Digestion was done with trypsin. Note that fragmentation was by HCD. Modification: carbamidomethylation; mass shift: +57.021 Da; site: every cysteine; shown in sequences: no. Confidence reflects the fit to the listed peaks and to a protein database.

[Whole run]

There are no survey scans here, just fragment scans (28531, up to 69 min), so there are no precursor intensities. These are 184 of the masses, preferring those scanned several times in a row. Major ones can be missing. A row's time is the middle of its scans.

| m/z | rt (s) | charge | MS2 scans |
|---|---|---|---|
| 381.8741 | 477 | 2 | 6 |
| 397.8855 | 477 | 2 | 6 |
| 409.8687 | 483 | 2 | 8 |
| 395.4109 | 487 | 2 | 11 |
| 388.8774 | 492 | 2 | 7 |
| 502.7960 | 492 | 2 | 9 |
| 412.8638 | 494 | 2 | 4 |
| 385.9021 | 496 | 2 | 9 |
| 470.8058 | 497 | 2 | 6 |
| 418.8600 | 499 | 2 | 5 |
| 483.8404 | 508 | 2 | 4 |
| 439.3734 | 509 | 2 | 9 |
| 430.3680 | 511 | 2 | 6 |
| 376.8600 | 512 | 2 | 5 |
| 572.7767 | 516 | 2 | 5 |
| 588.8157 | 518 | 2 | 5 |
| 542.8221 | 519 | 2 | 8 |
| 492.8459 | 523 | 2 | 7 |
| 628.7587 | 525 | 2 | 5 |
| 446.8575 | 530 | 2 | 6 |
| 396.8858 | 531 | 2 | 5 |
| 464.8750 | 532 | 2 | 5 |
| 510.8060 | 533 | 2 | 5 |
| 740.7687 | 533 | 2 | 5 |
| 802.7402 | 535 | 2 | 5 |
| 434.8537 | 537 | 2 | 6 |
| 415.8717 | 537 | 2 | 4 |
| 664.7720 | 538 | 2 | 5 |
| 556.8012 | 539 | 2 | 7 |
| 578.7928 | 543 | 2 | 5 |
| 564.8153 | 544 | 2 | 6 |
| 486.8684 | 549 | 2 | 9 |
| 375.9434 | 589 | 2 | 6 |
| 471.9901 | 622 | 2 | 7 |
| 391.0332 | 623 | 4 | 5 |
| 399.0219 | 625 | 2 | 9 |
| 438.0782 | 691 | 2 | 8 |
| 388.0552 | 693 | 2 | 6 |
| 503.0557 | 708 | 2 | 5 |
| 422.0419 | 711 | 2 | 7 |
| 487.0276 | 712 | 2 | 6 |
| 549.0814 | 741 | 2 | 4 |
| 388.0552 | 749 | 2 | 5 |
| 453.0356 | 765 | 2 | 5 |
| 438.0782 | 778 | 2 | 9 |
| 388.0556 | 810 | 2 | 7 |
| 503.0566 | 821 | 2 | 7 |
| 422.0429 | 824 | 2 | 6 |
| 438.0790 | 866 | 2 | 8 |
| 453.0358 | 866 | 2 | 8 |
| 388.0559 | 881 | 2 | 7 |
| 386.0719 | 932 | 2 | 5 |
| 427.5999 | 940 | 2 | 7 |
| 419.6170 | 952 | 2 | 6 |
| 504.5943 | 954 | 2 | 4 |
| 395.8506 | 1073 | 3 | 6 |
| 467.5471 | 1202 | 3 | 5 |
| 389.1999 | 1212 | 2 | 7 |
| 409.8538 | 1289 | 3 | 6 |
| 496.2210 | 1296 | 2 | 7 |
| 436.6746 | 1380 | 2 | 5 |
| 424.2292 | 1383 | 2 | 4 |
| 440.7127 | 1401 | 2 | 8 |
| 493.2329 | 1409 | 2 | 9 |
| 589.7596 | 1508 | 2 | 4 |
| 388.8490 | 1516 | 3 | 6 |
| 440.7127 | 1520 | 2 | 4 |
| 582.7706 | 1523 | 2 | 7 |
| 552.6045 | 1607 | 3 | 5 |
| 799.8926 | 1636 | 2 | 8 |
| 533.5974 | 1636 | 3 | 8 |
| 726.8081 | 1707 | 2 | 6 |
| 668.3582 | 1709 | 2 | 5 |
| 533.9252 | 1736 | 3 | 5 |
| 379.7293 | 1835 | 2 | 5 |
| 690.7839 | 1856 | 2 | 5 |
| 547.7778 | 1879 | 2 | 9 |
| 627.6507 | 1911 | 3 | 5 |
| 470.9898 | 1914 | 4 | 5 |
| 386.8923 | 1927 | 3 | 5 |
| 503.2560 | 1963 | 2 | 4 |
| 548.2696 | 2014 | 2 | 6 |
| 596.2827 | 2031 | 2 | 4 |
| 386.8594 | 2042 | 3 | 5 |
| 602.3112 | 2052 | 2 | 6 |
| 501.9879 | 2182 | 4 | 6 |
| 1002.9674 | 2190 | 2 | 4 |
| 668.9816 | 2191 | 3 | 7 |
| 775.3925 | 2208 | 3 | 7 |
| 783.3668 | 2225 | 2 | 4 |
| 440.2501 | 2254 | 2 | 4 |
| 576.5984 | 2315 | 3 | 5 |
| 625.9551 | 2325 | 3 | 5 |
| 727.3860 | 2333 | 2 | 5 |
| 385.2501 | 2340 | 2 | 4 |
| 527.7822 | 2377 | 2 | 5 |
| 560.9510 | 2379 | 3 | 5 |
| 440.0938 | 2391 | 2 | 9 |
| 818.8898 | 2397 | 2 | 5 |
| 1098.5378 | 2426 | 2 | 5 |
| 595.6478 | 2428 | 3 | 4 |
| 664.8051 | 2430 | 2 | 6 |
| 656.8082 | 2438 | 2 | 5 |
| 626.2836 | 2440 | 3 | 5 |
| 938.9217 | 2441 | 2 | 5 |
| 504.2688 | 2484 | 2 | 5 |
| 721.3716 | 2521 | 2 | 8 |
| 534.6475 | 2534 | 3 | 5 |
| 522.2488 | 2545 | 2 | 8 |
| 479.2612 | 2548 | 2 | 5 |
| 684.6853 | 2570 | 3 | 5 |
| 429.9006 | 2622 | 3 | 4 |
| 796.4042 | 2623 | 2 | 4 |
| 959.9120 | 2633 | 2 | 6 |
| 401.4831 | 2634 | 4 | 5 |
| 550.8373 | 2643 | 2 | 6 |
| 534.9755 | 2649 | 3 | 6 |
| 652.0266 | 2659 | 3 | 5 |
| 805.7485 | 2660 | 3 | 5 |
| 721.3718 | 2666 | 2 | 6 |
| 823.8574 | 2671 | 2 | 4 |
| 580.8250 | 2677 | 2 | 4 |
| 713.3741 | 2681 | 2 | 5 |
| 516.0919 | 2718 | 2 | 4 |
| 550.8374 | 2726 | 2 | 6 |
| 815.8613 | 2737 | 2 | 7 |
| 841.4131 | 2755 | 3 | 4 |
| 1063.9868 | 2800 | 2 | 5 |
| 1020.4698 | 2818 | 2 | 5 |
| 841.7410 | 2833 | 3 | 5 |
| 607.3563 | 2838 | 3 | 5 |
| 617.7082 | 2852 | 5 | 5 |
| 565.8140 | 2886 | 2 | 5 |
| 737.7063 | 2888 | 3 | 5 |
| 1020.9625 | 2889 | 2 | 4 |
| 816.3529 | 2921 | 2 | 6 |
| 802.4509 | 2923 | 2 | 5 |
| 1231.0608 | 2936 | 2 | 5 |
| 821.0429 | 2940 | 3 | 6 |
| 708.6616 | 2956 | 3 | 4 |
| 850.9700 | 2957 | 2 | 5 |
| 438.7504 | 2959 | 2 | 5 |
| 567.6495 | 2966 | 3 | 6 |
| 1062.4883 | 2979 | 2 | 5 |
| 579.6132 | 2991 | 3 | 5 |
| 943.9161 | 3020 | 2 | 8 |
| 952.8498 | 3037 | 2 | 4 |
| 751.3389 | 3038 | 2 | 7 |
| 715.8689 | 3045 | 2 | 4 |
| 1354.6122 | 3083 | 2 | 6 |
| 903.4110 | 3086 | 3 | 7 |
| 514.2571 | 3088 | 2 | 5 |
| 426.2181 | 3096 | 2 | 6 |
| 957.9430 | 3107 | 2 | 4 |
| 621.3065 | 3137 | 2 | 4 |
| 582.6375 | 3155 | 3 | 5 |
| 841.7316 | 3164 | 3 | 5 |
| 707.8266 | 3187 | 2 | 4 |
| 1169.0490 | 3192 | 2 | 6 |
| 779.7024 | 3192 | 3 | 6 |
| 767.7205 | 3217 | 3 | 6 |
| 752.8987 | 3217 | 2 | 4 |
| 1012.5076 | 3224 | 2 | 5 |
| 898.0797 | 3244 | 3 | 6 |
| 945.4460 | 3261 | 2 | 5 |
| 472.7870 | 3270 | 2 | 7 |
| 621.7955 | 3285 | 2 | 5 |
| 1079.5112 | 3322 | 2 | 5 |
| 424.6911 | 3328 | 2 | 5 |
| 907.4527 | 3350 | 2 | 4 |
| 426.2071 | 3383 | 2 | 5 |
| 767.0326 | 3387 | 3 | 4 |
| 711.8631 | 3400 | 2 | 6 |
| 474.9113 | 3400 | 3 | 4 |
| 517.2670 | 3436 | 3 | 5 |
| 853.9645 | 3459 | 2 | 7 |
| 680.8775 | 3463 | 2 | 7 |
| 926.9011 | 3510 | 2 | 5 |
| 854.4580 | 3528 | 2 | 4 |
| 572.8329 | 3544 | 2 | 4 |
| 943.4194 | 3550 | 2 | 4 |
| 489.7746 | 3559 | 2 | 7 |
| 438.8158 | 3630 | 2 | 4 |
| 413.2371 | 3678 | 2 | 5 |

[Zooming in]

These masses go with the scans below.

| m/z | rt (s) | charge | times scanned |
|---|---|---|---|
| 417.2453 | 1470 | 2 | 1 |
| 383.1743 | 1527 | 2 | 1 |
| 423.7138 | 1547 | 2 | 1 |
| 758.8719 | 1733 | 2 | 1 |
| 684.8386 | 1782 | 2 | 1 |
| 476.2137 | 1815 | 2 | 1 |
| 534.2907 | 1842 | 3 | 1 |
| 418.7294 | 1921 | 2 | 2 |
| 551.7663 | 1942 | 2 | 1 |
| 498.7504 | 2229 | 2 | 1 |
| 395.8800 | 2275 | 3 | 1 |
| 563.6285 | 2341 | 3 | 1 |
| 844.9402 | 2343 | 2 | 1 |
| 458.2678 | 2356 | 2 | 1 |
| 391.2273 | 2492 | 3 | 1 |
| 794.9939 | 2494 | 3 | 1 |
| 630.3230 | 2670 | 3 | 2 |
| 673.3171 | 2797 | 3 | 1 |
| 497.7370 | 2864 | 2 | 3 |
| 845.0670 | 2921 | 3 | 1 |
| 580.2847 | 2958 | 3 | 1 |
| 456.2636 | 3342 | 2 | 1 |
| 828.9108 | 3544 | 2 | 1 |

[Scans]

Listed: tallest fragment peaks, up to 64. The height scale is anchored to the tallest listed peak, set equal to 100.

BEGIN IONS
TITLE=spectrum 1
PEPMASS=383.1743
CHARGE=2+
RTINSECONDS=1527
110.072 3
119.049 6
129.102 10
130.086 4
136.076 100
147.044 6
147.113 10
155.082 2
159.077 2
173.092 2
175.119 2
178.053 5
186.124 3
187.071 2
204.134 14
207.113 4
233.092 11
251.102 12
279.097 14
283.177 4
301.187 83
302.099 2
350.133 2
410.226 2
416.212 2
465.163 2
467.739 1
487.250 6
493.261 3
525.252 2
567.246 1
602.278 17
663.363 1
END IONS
Fragment matches: 129.102 -> y1-H2O, 130.086 -> y1-NH3, 136.076 -> Imm-Y, 147.113 -> y1, 155.082 -> int(PG), 159.077 -> int(DA-CO), 186.124 -> y2-H2O, 187.071 -> int(DA), 204.134 -> y2, 251.102 -> a2, 279.097 -> b2, 283.177 -> y3-H2O, 301.187 -> y3, 302.099 -> int(DAD), 350.133 -> b3, 416.212 -> y4, 465.163 -> b4, 487.250 -> y5, 602.278 -> y6
Plausible peptides:
- YDADPGK [99%]

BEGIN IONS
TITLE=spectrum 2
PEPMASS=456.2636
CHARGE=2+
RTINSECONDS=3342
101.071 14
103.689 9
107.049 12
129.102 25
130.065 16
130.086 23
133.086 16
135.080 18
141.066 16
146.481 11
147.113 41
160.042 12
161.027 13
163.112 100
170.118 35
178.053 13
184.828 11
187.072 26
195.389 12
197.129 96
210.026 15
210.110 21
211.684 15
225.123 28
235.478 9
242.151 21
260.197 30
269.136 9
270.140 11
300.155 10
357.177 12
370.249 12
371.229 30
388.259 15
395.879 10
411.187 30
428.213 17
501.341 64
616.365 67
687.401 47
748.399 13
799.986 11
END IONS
Fragment matches: 101.071 -> Imm-Q, 129.102 -> y1-H2O, 130.086 -> y1-NH3, 147.113 -> y1, 187.072 -> int(AD), 197.129 -> a2, 225.123 -> b2, 242.151 -> int(LQ), 260.197 -> y2, 300.155 -> int(LAD), 357.177 -> int(DLQ), 371.229 -> y3-NH3, 388.259 -> y3, 411.187 -> b4, 428.213 -> int(ADLQ), 501.341 -> y4, 616.365 -> y5, 687.401 -> y6, 748.399 -> b7-NH3
Plausible peptides:
- (pyro)-QLADLQIK [99%]

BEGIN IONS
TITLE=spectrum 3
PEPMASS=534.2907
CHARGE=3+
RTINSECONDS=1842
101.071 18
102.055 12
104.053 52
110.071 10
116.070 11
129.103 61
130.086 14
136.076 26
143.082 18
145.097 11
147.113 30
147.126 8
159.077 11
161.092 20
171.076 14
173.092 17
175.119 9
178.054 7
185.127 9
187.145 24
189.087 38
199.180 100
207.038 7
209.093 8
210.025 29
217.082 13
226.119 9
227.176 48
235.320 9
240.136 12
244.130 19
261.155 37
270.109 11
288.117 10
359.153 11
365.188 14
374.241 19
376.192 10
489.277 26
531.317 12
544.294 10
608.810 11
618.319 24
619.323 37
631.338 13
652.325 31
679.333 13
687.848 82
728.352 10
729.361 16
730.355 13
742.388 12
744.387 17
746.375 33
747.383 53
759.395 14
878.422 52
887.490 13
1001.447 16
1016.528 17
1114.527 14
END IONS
Fragment matches: 101.071 -> Imm-Q, 102.055 -> Imm-E, 129.103 -> y1-H2O, 130.086 -> y1-NH3, 147.113 -> y1, 199.180 -> a2, 227.176 -> b2, 244.130 -> y2-NH3, 261.155 -> y2, 270.109 -> int(ASE-H2O), 288.117 -> int(ASE), 359.153 -> int(ASEA), 374.241 -> y3, 544.294 -> y9++, 608.810 -> y10++, 631.338 -> y5, 652.325 -> y11++, 679.333 -> y12-NH3++, 687.848 -> y12++, 744.387 -> y13++, 759.395 -> y6, 887.490 -> y7, 1016.528 -> y8
Plausible peptides:
- ILASEAEKQEQINK [99%]
Probably mixed in: STMQELNSR, charge 2, m/z 533.25; its peaks: 175.119 -> y1, 189.087 -> b2, 376.192 -> y3, 489.277 -> y4, 618.319 -> y5, 746.375 -> y6

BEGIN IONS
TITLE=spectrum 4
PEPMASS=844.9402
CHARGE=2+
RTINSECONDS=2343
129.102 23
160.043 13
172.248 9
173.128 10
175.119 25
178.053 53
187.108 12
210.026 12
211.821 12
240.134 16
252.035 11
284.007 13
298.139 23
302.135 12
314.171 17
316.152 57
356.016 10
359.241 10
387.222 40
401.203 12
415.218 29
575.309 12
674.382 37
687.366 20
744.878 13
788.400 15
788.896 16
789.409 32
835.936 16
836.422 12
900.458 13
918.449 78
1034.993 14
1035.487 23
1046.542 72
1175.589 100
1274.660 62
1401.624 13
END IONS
Fragment matches: 173.128 -> a2, 175.119 -> y1, 187.108 -> int(VS), 298.139 -> b3-H2O, 302.135 -> int(SDV), 314.171 -> int(DVV), 316.152 -> b3, 359.241 -> y3, 387.222 -> a4, 401.203 -> int(SDVV), 415.218 -> b4, 575.309 -> y5, 674.382 -> y6, 687.366 -> y12++, 744.878 -> y13++, 788.400 -> y14++, 788.896 -> y14++ 13C, 789.409 -> y7, 835.936 -> prec-H2O++, 836.422 -> prec-NH3++, 900.458 -> b8, 918.449 -> y8, 1046.542 -> y9, 1175.589 -> y10, 1274.660 -> y11
Plausible peptides:
- LSDVVEKEDVSEAIR [99%]

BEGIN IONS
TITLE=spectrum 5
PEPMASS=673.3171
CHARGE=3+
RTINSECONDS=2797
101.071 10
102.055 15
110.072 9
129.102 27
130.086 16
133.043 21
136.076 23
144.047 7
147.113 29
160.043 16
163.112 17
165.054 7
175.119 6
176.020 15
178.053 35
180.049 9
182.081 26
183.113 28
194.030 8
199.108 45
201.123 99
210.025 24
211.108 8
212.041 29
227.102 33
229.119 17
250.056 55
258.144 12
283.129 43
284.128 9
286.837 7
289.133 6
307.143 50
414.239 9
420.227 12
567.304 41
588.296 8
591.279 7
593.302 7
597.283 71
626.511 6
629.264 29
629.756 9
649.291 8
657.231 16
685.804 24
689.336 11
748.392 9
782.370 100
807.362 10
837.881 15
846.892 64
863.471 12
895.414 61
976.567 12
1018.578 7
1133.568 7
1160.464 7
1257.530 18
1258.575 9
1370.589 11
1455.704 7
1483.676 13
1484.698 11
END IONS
Fragment matches: 102.055 -> a1, 129.102 -> y1-H2O, 130.086 -> y1-NH3, 133.043 -> Imm-C(cam), 147.113 -> y1, 201.123 -> a2, 211.108 -> b2-H2O, 229.119 -> b2, 289.133 -> y2-H2O, 307.143 -> y2, 420.227 -> y3, 567.304 -> y9++, 597.283 -> y15+++, 689.336 -> y11++, 782.370 -> y13++, 837.881 -> y14-H2O++, 846.892 -> y14++, 895.414 -> y15++, 1018.578 -> y8
Plausible peptides:
- EVPEGEEDDRISELLCK [99%]

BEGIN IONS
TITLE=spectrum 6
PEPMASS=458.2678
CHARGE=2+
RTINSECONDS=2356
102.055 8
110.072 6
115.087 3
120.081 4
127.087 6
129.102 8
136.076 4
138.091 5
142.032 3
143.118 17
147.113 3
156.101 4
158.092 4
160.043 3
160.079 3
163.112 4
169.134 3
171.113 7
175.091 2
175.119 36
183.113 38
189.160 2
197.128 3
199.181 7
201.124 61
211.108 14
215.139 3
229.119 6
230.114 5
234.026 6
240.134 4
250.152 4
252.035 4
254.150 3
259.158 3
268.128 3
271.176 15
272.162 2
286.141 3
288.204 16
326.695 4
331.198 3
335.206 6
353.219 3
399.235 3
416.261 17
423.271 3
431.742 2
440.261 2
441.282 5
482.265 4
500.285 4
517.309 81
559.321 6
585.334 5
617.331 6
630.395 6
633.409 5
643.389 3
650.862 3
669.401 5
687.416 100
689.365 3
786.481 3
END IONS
Fragment matches: 102.055 -> a1, 143.118 -> int(GL-CO), 158.092 -> y1-NH3, 171.113 -> int(GL), 175.119 -> y1, 197.128 -> int(LT-H2O), 201.124 -> a2, 211.108 -> b2-H2O, 215.139 -> int(LT), 229.119 -> b2, 230.114 -> int(TQ), 250.152 -> y4-H2O++, 254.150 -> int(GLT-H2O), 259.158 -> y4++, 268.128 -> b3-H2O, 271.176 -> y2-NH3, 272.162 -> int(GLT), 286.141 -> b3, 288.204 -> y2, 335.206 -> y6-H2O++, 399.235 -> y3-NH3, 416.261 -> y3, 482.265 -> b5-H2O, 500.285 -> y4-NH3, 517.309 -> y4, 630.395 -> y5, 669.401 -> y6-H2O, 687.416 -> y6, 786.481 -> y7
Plausible peptides:
- EVGLTQLR [99%]

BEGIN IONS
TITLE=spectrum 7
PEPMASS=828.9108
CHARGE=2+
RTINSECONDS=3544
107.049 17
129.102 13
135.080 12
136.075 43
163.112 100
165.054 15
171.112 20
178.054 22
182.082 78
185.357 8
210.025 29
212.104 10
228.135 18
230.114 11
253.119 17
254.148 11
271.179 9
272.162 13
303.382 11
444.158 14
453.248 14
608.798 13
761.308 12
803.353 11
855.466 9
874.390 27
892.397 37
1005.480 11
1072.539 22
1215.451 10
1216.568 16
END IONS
Fragment matches: 136.075 -> Imm-Y, 171.112 -> b2, 182.082 -> y1, 212.104 -> int(GTA-H2O), 228.135 -> int(GLG), 230.114 -> int(GTA), 253.119 -> y2, 254.148 -> b3-H2O, 272.162 -> b3, 803.353 -> b8-H2O, 874.390 -> b9-H2O, 892.397 -> b9, 1005.480 -> b10, 1216.568 -> b13-H2O
Plausible peptides:
- LGTAYEDAAIATGLGAY [90%]

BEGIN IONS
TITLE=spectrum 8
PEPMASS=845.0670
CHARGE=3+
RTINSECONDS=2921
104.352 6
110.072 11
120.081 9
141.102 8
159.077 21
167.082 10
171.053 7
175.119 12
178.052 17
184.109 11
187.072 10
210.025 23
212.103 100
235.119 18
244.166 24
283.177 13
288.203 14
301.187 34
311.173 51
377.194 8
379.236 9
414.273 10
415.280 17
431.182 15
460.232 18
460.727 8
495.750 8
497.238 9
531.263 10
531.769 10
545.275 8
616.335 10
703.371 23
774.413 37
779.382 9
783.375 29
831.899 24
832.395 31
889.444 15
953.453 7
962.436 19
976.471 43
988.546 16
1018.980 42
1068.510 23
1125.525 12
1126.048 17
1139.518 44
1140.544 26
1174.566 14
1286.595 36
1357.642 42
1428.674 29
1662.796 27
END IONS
Fragment matches: 110.072 -> Imm-H, 120.081 -> Imm-F, 159.077 -> a2, 175.119 -> y1, 184.109 -> int(PN-CO), 187.072 -> b2, 212.103 -> int(PN), 235.119 -> int(PH), 288.203 -> y2, 311.173 -> int(PNV), 377.194 -> int(PHAA), 497.238 -> b5, 616.335 -> y5, 703.371 -> y6, 774.413 -> y7, 783.375 -> y14++, 831.899 -> y15++, 832.395 -> y15++ 13C, 889.444 -> y8, 962.436 -> y17++, 976.471 -> y9, 1018.980 -> y18++, 1068.510 -> y19++, 1125.525 -> y20++, 1139.518 -> y10, 1286.595 -> y11, 1357.642 -> y12, 1428.674 -> y13, 1662.796 -> y15
Plausible peptides:
- DAPNVLCTPHAAFYSDASAQELR [99%]

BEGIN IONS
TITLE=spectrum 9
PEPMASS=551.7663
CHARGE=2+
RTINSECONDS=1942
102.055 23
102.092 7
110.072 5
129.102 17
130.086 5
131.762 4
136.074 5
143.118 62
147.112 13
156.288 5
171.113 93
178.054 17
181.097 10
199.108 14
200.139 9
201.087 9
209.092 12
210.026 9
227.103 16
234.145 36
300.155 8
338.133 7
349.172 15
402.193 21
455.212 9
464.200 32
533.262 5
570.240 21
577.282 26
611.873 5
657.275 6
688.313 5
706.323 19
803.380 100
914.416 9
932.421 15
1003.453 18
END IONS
Fragment matches: 102.055 -> Imm-E, 129.102 -> y1-H2O, 130.086 -> y1-NH3, 143.118 -> a2, 147.112 -> y1, 171.113 -> b2, 199.108 -> int(EP-CO), 201.087 -> int(AE), 209.092 -> int(EP-H2O), 227.103 -> int(EP), 234.145 -> y2, 300.155 -> b3, 349.172 -> y3, 402.193 -> y7++, 455.212 -> int(PEID), 464.200 -> y4, 570.240 -> int(PEIDD), 577.282 -> y5, 657.275 -> int(PEIDDS), 688.313 -> y6-H2O, 706.323 -> y6, 803.380 -> y7, 914.416 -> y8-H2O, 932.421 -> y8, 1003.453 -> y9
Plausible peptides:
- VAEPEIDDSK [99%]

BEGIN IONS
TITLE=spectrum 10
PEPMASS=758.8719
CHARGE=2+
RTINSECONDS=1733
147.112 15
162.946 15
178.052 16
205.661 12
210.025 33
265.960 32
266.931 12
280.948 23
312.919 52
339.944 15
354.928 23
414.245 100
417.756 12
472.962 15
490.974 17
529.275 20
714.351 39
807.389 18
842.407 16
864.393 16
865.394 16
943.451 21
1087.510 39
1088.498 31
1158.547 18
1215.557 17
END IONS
Fragment matches: 414.245 -> y4, 529.275 -> y5, 714.351 -> y7, 842.407 -> y8, 943.451 -> y9, 1087.510 -> y11, 1158.547 -> y12, 1215.557 -> y13
Plausible peptides:
- LSTGAGSTQGQDPAAR [99%]

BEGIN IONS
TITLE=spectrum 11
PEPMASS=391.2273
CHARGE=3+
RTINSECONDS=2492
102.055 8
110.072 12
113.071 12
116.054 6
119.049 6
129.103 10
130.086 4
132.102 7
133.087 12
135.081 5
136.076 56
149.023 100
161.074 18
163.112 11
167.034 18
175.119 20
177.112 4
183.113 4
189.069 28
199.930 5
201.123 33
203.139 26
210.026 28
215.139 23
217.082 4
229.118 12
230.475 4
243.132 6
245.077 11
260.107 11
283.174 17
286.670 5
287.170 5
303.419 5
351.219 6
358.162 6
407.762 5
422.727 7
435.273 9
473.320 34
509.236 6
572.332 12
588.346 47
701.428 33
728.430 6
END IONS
Fragment matches: 102.055 -> Imm-E, 175.119 -> y1, 215.139 -> a2, 243.132 -> b2, 351.219 -> y6++, 358.162 -> b3, 407.762 -> y7++, 473.320 -> y4, 588.346 -> y5, 701.428 -> y6
Plausible peptides:
- LEDIIDGIKR [99%]

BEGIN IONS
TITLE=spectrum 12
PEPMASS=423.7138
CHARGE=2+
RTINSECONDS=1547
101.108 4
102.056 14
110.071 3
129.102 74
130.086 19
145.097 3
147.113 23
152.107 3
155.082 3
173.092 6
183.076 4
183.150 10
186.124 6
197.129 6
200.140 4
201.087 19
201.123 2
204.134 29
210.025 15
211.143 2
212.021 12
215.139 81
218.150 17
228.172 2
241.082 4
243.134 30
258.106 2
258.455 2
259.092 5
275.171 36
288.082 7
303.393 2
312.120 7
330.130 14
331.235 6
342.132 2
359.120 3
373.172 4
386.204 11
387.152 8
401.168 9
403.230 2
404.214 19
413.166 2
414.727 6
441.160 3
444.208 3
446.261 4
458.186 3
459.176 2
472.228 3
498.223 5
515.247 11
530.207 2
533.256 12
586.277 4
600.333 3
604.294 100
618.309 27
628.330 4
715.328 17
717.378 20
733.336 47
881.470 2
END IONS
Fragment matches: 101.108 -> Imm-K, 102.056 -> Imm-E, 129.102 -> y1-H2O, 130.086 -> y1-NH3, 147.113 -> y1, 173.092 -> int(EA-CO), 183.076 -> int(EA-H2O), 186.124 -> y2-H2O, 201.087 -> int(EA), 204.134 -> y2, 215.139 -> a2, 241.082 -> int(EE-H2O), 243.134 -> b2, 259.092 -> int(EE), 275.171 -> y3, 312.120 -> int(EAE-H2O), 330.130 -> int(EAE), 386.204 -> y4-H2O, 387.152 -> int(EEAG), 401.168 -> int(AEEA), 404.214 -> y4, 515.247 -> y5-H2O, 533.256 -> y5, 604.294 -> y6, 715.328 -> y7-H2O, 733.336 -> y7
Plausible peptides:
- LEAEEAGK [99%]
Probably mixed in: KVGDDIAK, charge 2, m/z 423.24; its peaks: 218.150 -> y2, 228.172 -> b2, 331.235 -> y3, 446.261 -> y4, 618.309 -> y6, 628.330 -> b6, 717.378 -> y7

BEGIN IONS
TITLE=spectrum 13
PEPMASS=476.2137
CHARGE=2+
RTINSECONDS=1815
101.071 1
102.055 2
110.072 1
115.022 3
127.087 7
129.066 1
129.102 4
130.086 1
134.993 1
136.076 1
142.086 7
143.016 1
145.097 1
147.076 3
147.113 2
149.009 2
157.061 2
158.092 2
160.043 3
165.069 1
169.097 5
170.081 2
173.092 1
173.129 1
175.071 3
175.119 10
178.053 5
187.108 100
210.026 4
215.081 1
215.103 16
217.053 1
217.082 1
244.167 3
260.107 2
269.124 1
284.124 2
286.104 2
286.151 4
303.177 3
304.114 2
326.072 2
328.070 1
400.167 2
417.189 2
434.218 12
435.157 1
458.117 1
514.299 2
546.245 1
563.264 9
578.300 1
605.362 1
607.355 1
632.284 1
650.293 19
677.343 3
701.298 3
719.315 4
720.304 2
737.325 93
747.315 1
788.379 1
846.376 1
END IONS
Fragment matches: 101.071 -> Imm-Q, 102.055 -> Imm-E, 147.076 -> int(SS-CO), 157.061 -> int(SS-H2O), 158.092 -> y1-NH3, 175.071 -> int(SS), 175.119 -> y1, 187.108 -> a2, 215.103 -> b2, 217.082 -> int(SE), 260.107 -> int(MQ), 284.124 -> b3-H2O, 286.104 -> int(SSE-H2O), 286.151 -> y2-NH3, 303.177 -> y2, 304.114 -> int(SSE), 417.189 -> y3-NH3, 434.218 -> y3, 435.157 -> int(SSEM), 563.264 -> y4, 632.284 -> y5-H2O, 650.293 -> y5, 719.315 -> y6-H2O, 720.304 -> y6-NH3, 737.325 -> y6
Plausible peptides:
- DVSSEMQR [99%]

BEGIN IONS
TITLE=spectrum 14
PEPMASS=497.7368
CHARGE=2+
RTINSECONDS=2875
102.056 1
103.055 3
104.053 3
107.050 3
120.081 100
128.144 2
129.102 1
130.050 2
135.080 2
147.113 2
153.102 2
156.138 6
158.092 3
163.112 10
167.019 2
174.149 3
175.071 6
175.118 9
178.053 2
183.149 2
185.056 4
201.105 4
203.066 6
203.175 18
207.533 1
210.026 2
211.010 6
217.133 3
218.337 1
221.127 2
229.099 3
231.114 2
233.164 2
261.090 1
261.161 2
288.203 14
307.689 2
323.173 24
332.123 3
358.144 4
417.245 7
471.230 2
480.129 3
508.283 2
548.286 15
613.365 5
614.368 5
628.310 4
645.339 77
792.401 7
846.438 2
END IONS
Fragment matches: 102.056 -> Imm-E, 104.053 -> Imm-M, 120.081 -> Imm-F, 158.092 -> y1-NH3, 175.071 -> a2, 175.118 -> y1, 185.056 -> b2-H2O, 201.105 -> int(PM-CO), 203.066 -> b2, 229.099 -> int(PM), 261.090 -> int(ME), 288.203 -> y2, 323.173 -> y5++, 332.123 -> b3-H2O, 358.144 -> int(PME), 417.245 -> y3, 471.230 -> int(PMEI), 548.286 -> y4, 628.310 -> y5-NH3, 645.339 -> y5, 792.401 -> y6
Plausible peptides:
- DSFPMEIR [90%]
- DSFPMELR [10%]
The sequence fits with Ile and with Leu.

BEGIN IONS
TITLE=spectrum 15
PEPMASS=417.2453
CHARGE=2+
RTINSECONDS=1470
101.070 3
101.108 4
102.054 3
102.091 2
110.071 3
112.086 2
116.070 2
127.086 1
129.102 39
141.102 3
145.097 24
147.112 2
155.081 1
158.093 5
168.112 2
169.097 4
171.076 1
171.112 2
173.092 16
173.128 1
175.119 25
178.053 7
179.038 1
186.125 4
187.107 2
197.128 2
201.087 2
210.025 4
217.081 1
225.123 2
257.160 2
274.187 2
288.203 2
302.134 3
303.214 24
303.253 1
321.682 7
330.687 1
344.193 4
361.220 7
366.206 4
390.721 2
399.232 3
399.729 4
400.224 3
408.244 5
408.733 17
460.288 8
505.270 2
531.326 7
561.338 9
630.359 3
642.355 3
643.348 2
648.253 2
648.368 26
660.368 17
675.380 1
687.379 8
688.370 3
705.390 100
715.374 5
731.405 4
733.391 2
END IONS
Fragment matches: 101.108 -> a1, 112.086 -> Imm-R-NH3, 158.093 -> y1-NH3, 168.112 -> b2-H2O, 169.097 -> b2-NH3, 175.119 -> y1, 186.125 -> b2, 187.107 -> int(VS), 257.160 -> y2-NH3, 274.187 -> y2, 344.193 -> y3-NH3, 361.220 -> y3, 408.244 -> prec-H2O++, 408.733 -> prec-NH3++, 460.288 -> y4, 561.338 -> y5, 630.359 -> y6-H2O, 648.368 -> y6, 687.379 -> y7-H2O, 688.370 -> y7-NH3, 705.390 -> y7
Plausible peptides:
- KGSTVSVR [99%]

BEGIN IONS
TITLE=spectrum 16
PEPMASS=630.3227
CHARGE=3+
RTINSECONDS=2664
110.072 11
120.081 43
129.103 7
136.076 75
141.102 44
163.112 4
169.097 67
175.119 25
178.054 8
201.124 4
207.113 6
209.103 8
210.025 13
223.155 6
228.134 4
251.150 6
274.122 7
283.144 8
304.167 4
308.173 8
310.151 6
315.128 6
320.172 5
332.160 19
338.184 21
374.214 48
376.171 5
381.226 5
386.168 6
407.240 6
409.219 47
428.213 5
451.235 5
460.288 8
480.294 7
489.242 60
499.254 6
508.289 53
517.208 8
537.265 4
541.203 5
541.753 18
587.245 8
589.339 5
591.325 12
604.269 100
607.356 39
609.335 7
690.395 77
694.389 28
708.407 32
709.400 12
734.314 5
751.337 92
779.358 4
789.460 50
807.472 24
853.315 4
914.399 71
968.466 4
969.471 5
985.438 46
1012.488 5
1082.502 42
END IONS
Fragment matches: nothing assigned
Plausible peptides: unknown

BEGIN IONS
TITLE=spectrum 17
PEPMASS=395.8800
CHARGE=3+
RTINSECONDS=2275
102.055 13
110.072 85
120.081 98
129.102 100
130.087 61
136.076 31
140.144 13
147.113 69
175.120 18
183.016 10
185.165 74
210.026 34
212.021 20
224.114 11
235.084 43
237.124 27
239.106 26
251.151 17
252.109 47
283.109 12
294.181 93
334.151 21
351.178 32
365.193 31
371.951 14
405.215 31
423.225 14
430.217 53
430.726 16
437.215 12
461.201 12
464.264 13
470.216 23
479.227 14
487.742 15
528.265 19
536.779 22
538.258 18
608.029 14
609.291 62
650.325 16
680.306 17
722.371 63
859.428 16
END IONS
Fragment matches: 102.055 -> Imm-E, 110.072 -> Imm-H, 120.081 -> Imm-F, 129.102 -> y1-H2O, 130.087 -> y1-NH3, 147.113 -> y1, 185.165 -> a2, 224.114 -> int(NH-CO), 251.151 -> int(HL), 252.109 -> int(NH), 294.181 -> y2, 351.178 -> int(VNH), 365.193 -> int(NHL), 405.215 -> y3-H2O, 423.225 -> y3, 430.217 -> y7++, 437.215 -> int(HLAD), 464.264 -> b4, 528.265 -> y9-NH3++, 536.779 -> y9++, 538.258 -> y4, 609.291 -> y5, 722.371 -> y6, 859.428 -> y7
Plausible peptides:
- LVNHLADEFK [99%]

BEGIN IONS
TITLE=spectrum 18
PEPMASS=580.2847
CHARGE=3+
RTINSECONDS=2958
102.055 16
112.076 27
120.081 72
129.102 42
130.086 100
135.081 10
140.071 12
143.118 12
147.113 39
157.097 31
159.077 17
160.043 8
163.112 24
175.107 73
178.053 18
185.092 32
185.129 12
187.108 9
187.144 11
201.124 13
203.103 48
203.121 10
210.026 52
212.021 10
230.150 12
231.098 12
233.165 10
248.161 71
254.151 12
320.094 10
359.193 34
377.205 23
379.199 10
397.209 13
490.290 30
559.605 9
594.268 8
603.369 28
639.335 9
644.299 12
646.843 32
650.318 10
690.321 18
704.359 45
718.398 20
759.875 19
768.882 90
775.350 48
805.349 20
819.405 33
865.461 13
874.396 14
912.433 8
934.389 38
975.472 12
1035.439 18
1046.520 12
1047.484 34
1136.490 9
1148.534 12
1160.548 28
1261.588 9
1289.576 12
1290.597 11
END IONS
Fragment matches: 102.055 -> Imm-E, 120.081 -> Imm-F, 129.102 -> y1-H2O, 130.086 -> y1-NH3, 147.113 -> y1, 175.107 -> a2, 185.092 -> b2-H2O, 203.103 -> b2, 230.150 -> y2-H2O, 231.098 -> int(TE), 248.161 -> y2, 359.193 -> y3-H2O, 377.205 -> y3, 490.290 -> y4, 603.369 -> y5, 646.843 -> y11++, 704.359 -> y12++, 718.398 -> y6, 759.875 -> y13-H2O++, 768.882 -> y13++, 819.405 -> y14++, 865.461 -> y7, 874.396 -> b8, 1136.490 -> b10
Plausible peptides:
- TTEDGRDVFDIIETK [90%]

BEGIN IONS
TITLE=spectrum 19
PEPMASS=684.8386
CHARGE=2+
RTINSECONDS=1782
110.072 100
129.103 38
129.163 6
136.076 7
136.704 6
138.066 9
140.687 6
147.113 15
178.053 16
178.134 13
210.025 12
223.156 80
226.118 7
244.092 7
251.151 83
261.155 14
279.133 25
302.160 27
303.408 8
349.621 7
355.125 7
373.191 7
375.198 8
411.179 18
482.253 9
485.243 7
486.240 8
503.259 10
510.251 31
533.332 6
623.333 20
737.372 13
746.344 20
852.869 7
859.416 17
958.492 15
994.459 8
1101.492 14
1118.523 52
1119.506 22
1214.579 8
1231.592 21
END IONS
Fragment matches: 110.072 -> Imm-H, 129.103 -> y1-H2O, 147.113 -> y1, 223.156 -> a2, 244.092 -> int(NE), 251.151 -> b2, 261.155 -> y2, 373.191 -> int(LCV), 375.198 -> y3, 411.179 -> b3, 482.253 -> a4, 485.243 -> y4-H2O, 486.240 -> y4-NH3, 503.259 -> y4, 510.251 -> b4, 623.333 -> b5, 737.372 -> b6, 746.344 -> y6, 859.416 -> y7, 958.492 -> y8, 994.459 -> b8, 1101.492 -> y9-NH3, 1118.523 -> y9, 1214.579 -> y10-NH3, 1231.592 -> y10
Plausible peptides:
- HLCVINEQNNK [99%]

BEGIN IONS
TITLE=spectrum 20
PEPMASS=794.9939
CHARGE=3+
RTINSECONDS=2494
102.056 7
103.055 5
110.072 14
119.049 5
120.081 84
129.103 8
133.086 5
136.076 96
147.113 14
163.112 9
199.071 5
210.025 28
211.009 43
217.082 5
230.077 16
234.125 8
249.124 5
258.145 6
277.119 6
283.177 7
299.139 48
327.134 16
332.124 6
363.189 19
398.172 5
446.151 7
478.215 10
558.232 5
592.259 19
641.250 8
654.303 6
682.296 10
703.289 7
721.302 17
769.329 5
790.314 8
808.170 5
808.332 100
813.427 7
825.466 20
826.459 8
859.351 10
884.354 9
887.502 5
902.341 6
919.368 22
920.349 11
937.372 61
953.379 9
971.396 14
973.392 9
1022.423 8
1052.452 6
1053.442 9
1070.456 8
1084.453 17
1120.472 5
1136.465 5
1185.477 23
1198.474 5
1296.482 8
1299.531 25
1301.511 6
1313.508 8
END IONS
Fragment matches: 102.056 -> Imm-E, 110.072 -> Imm-H, 120.081 -> Imm-F, 129.103 -> y1-H2O, 136.076 -> Imm-Y, 147.113 -> y1, 199.071 -> int(ES-H2O), 217.082 -> int(ES), 230.077 -> int(DN), 249.124 -> int(FE-CO), 258.145 -> y2-H2O, 277.119 -> int(FE), 299.139 -> a2, 327.134 -> b2, 363.189 -> y3, 398.172 -> b3, 446.151 -> int(SEND), 478.215 -> y4, 592.259 -> y5, 641.250 -> b11-H2O++, 654.303 -> a5, 682.296 -> b5, 703.289 -> y6-H2O, 721.302 -> y6, 769.329 -> b6, 790.314 -> y7-H2O, 808.332 -> y7, 884.354 -> b7, 919.368 -> y8-H2O, 920.349 -> y8-NH3, 937.372 -> y8, 953.379 -> b16++, 971.396 -> b8, 1052.452 -> b9-H2O, 1070.456 -> b9, 1084.453 -> y9, 1185.477 -> b10, 1198.474 -> y10, 1296.482 -> y11-NH3, 1299.531 -> b11, 1313.508 -> y11
Plausible peptides:
- YYAFHSDSVDNFESENDSEK [99%]

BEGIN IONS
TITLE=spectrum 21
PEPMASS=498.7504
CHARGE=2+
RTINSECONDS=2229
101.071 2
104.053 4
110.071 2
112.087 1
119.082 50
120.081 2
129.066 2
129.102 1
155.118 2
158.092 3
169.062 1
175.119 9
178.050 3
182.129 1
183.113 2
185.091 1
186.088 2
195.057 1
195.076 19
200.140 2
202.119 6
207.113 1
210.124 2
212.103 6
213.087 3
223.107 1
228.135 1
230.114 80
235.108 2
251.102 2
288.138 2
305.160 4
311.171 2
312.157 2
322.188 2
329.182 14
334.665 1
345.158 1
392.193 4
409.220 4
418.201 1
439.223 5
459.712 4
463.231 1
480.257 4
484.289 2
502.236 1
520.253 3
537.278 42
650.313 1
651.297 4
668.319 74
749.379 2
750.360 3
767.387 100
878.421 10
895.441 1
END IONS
Fragment matches: 101.071 -> Imm-Q, 104.053 -> Imm-M, 112.087 -> Imm-R-NH3, 120.081 -> Imm-F, 129.066 -> int(GA), 158.092 -> y1-NH3, 175.119 -> y1, 200.140 -> int(QV-CO), 202.119 -> a2, 207.113 -> int(SF-CO), 212.103 -> b2-H2O, 213.087 -> b2-NH3, 228.135 -> int(QV), 230.114 -> b2, 235.108 -> int(SF), 288.138 -> int(VMG), 305.160 -> y2-NH3, 311.171 -> b3-H2O, 312.157 -> b3-NH3, 322.188 -> y2, 329.182 -> b3, 334.665 -> y6++, 392.193 -> y3-NH3, 409.220 -> y3, 439.223 -> y8-H2O++, 463.231 -> y4-NH3, 480.257 -> y4, 520.253 -> y5-NH3, 537.278 -> y5, 650.313 -> y6-H2O, 651.297 -> y6-NH3, 668.319 -> y6, 749.379 -> y7-H2O, 750.360 -> y7-NH3, 767.387 -> y7, 878.421 -> y8-NH3, 895.441 -> y8
Plausible peptides:
- TQVMGASFR [99%]

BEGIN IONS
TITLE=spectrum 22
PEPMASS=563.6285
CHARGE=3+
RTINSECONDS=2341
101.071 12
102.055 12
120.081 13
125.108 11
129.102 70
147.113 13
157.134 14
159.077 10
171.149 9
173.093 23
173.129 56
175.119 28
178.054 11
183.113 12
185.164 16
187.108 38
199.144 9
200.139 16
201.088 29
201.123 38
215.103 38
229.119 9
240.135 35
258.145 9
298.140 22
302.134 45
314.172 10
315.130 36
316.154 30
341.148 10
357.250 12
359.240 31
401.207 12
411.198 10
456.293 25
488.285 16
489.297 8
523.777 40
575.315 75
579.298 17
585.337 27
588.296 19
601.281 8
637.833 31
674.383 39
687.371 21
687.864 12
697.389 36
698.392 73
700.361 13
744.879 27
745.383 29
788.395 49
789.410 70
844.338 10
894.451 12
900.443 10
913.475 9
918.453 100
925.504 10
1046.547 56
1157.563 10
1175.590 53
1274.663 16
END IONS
The same neutral mass as scan 4, at another charge and at about the same time. The peaks in common include scan 4's y7, y8, y9, y10, y11, y12++, y13++ and y14++.
Fragment matches: 102.055 -> Imm-E, 171.149 -> int(VV-CO), 173.093 -> int(EA-CO), 173.129 -> a2, 175.119 -> y1, 183.113 -> b2-H2O, 187.108 -> int(VS), 199.144 -> int(VV), 201.088 -> int(EA), 201.123 -> b2, 215.103 -> int(DV), 229.119 -> int(VE), 240.135 -> int(EK-H2O), 258.145 -> int(EK), 298.140 -> b3-H2O, 302.134 -> int(SDV), 314.172 -> int(DVV), 316.154 -> b3, 359.240 -> y3, 488.285 -> y4, 523.777 -> y9++, 575.315 -> y5, 579.298 -> y10-H2O++, 588.296 -> y10++, 637.833 -> y11++, 674.383 -> y6, 687.371 -> y12++, 744.879 -> y13++, 745.383 -> y13++ 13C, 788.395 -> y14++, 789.410 -> y7, 900.443 -> y8-H2O, 918.453 -> y8, 1046.547 -> y9, 1175.590 -> y10, 1274.663 -> y11
Plausible peptides:
- LSDVVEKEDVSEAIR [99%]

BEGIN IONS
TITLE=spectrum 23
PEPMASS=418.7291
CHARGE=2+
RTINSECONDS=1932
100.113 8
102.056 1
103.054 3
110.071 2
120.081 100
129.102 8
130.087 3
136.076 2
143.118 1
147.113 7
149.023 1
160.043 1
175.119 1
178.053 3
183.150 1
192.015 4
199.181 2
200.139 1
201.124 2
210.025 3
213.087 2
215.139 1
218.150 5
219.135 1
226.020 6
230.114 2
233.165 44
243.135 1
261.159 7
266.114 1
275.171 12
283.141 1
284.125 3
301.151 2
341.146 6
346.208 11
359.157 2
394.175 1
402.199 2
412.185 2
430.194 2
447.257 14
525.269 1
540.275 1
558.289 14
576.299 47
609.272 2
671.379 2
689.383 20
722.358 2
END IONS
Fragment matches: 102.056 -> Imm-E, 120.081 -> Imm-F, 129.102 -> y1-H2O, 130.087 -> y1-NH3, 147.113 -> y1, 200.139 -> y2-H2O, 201.124 -> y2-NH3, 215.139 -> int(LE-CO), 218.150 -> y2, 230.114 -> int(TAG), 233.165 -> a2, 243.135 -> int(LE), 261.159 -> b2, 275.171 -> y3, 301.151 -> int(TAGA), 346.208 -> y4, 359.157 -> int(ETAG), 447.257 -> y5, 558.289 -> y6-H2O, 576.299 -> y6, 671.379 -> y7-H2O, 689.383 -> y7
Plausible peptides:
- FLETAGAK [99%]

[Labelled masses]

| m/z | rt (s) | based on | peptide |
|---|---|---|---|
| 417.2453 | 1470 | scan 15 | KGSTVSVR |
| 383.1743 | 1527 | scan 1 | YDADPGK |
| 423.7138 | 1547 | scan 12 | LEAEEAGK |
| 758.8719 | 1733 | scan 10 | LSTGAGSTQGQDPAAR |
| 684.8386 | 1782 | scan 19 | HLCVINEQNNK |
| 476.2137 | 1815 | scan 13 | DVSSEMQR |
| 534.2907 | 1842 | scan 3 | ILASEAEKQEQINK |
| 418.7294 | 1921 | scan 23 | FLETAGAK |
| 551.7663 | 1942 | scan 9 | VAEPEIDDSK |
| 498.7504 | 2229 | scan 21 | TQVMGASFR |
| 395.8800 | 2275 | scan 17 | LVNHLADEFK |
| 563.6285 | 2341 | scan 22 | LSDVVEKEDVSEAIR |
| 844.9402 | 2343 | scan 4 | LSDVVEKEDVSEAIR |
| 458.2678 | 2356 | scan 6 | EVGLTQLR |
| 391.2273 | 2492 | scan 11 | LEDIIDGIKR |
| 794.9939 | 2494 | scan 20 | YYAFHSDSVDNFESENDSEK |
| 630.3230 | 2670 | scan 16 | unknown |
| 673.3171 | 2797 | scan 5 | EVPEGEEDDRISELLCK |
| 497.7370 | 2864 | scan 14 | DSFPMEIR |
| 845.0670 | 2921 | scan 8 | DAPNVLCTPHAAFYSDASAQELR |
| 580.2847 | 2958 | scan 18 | TTEDGRDVFDIIETK |
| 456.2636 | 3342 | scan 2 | (pyro)-QLADLQIK |
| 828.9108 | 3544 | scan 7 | LGTAYEDAAIATGLGAY |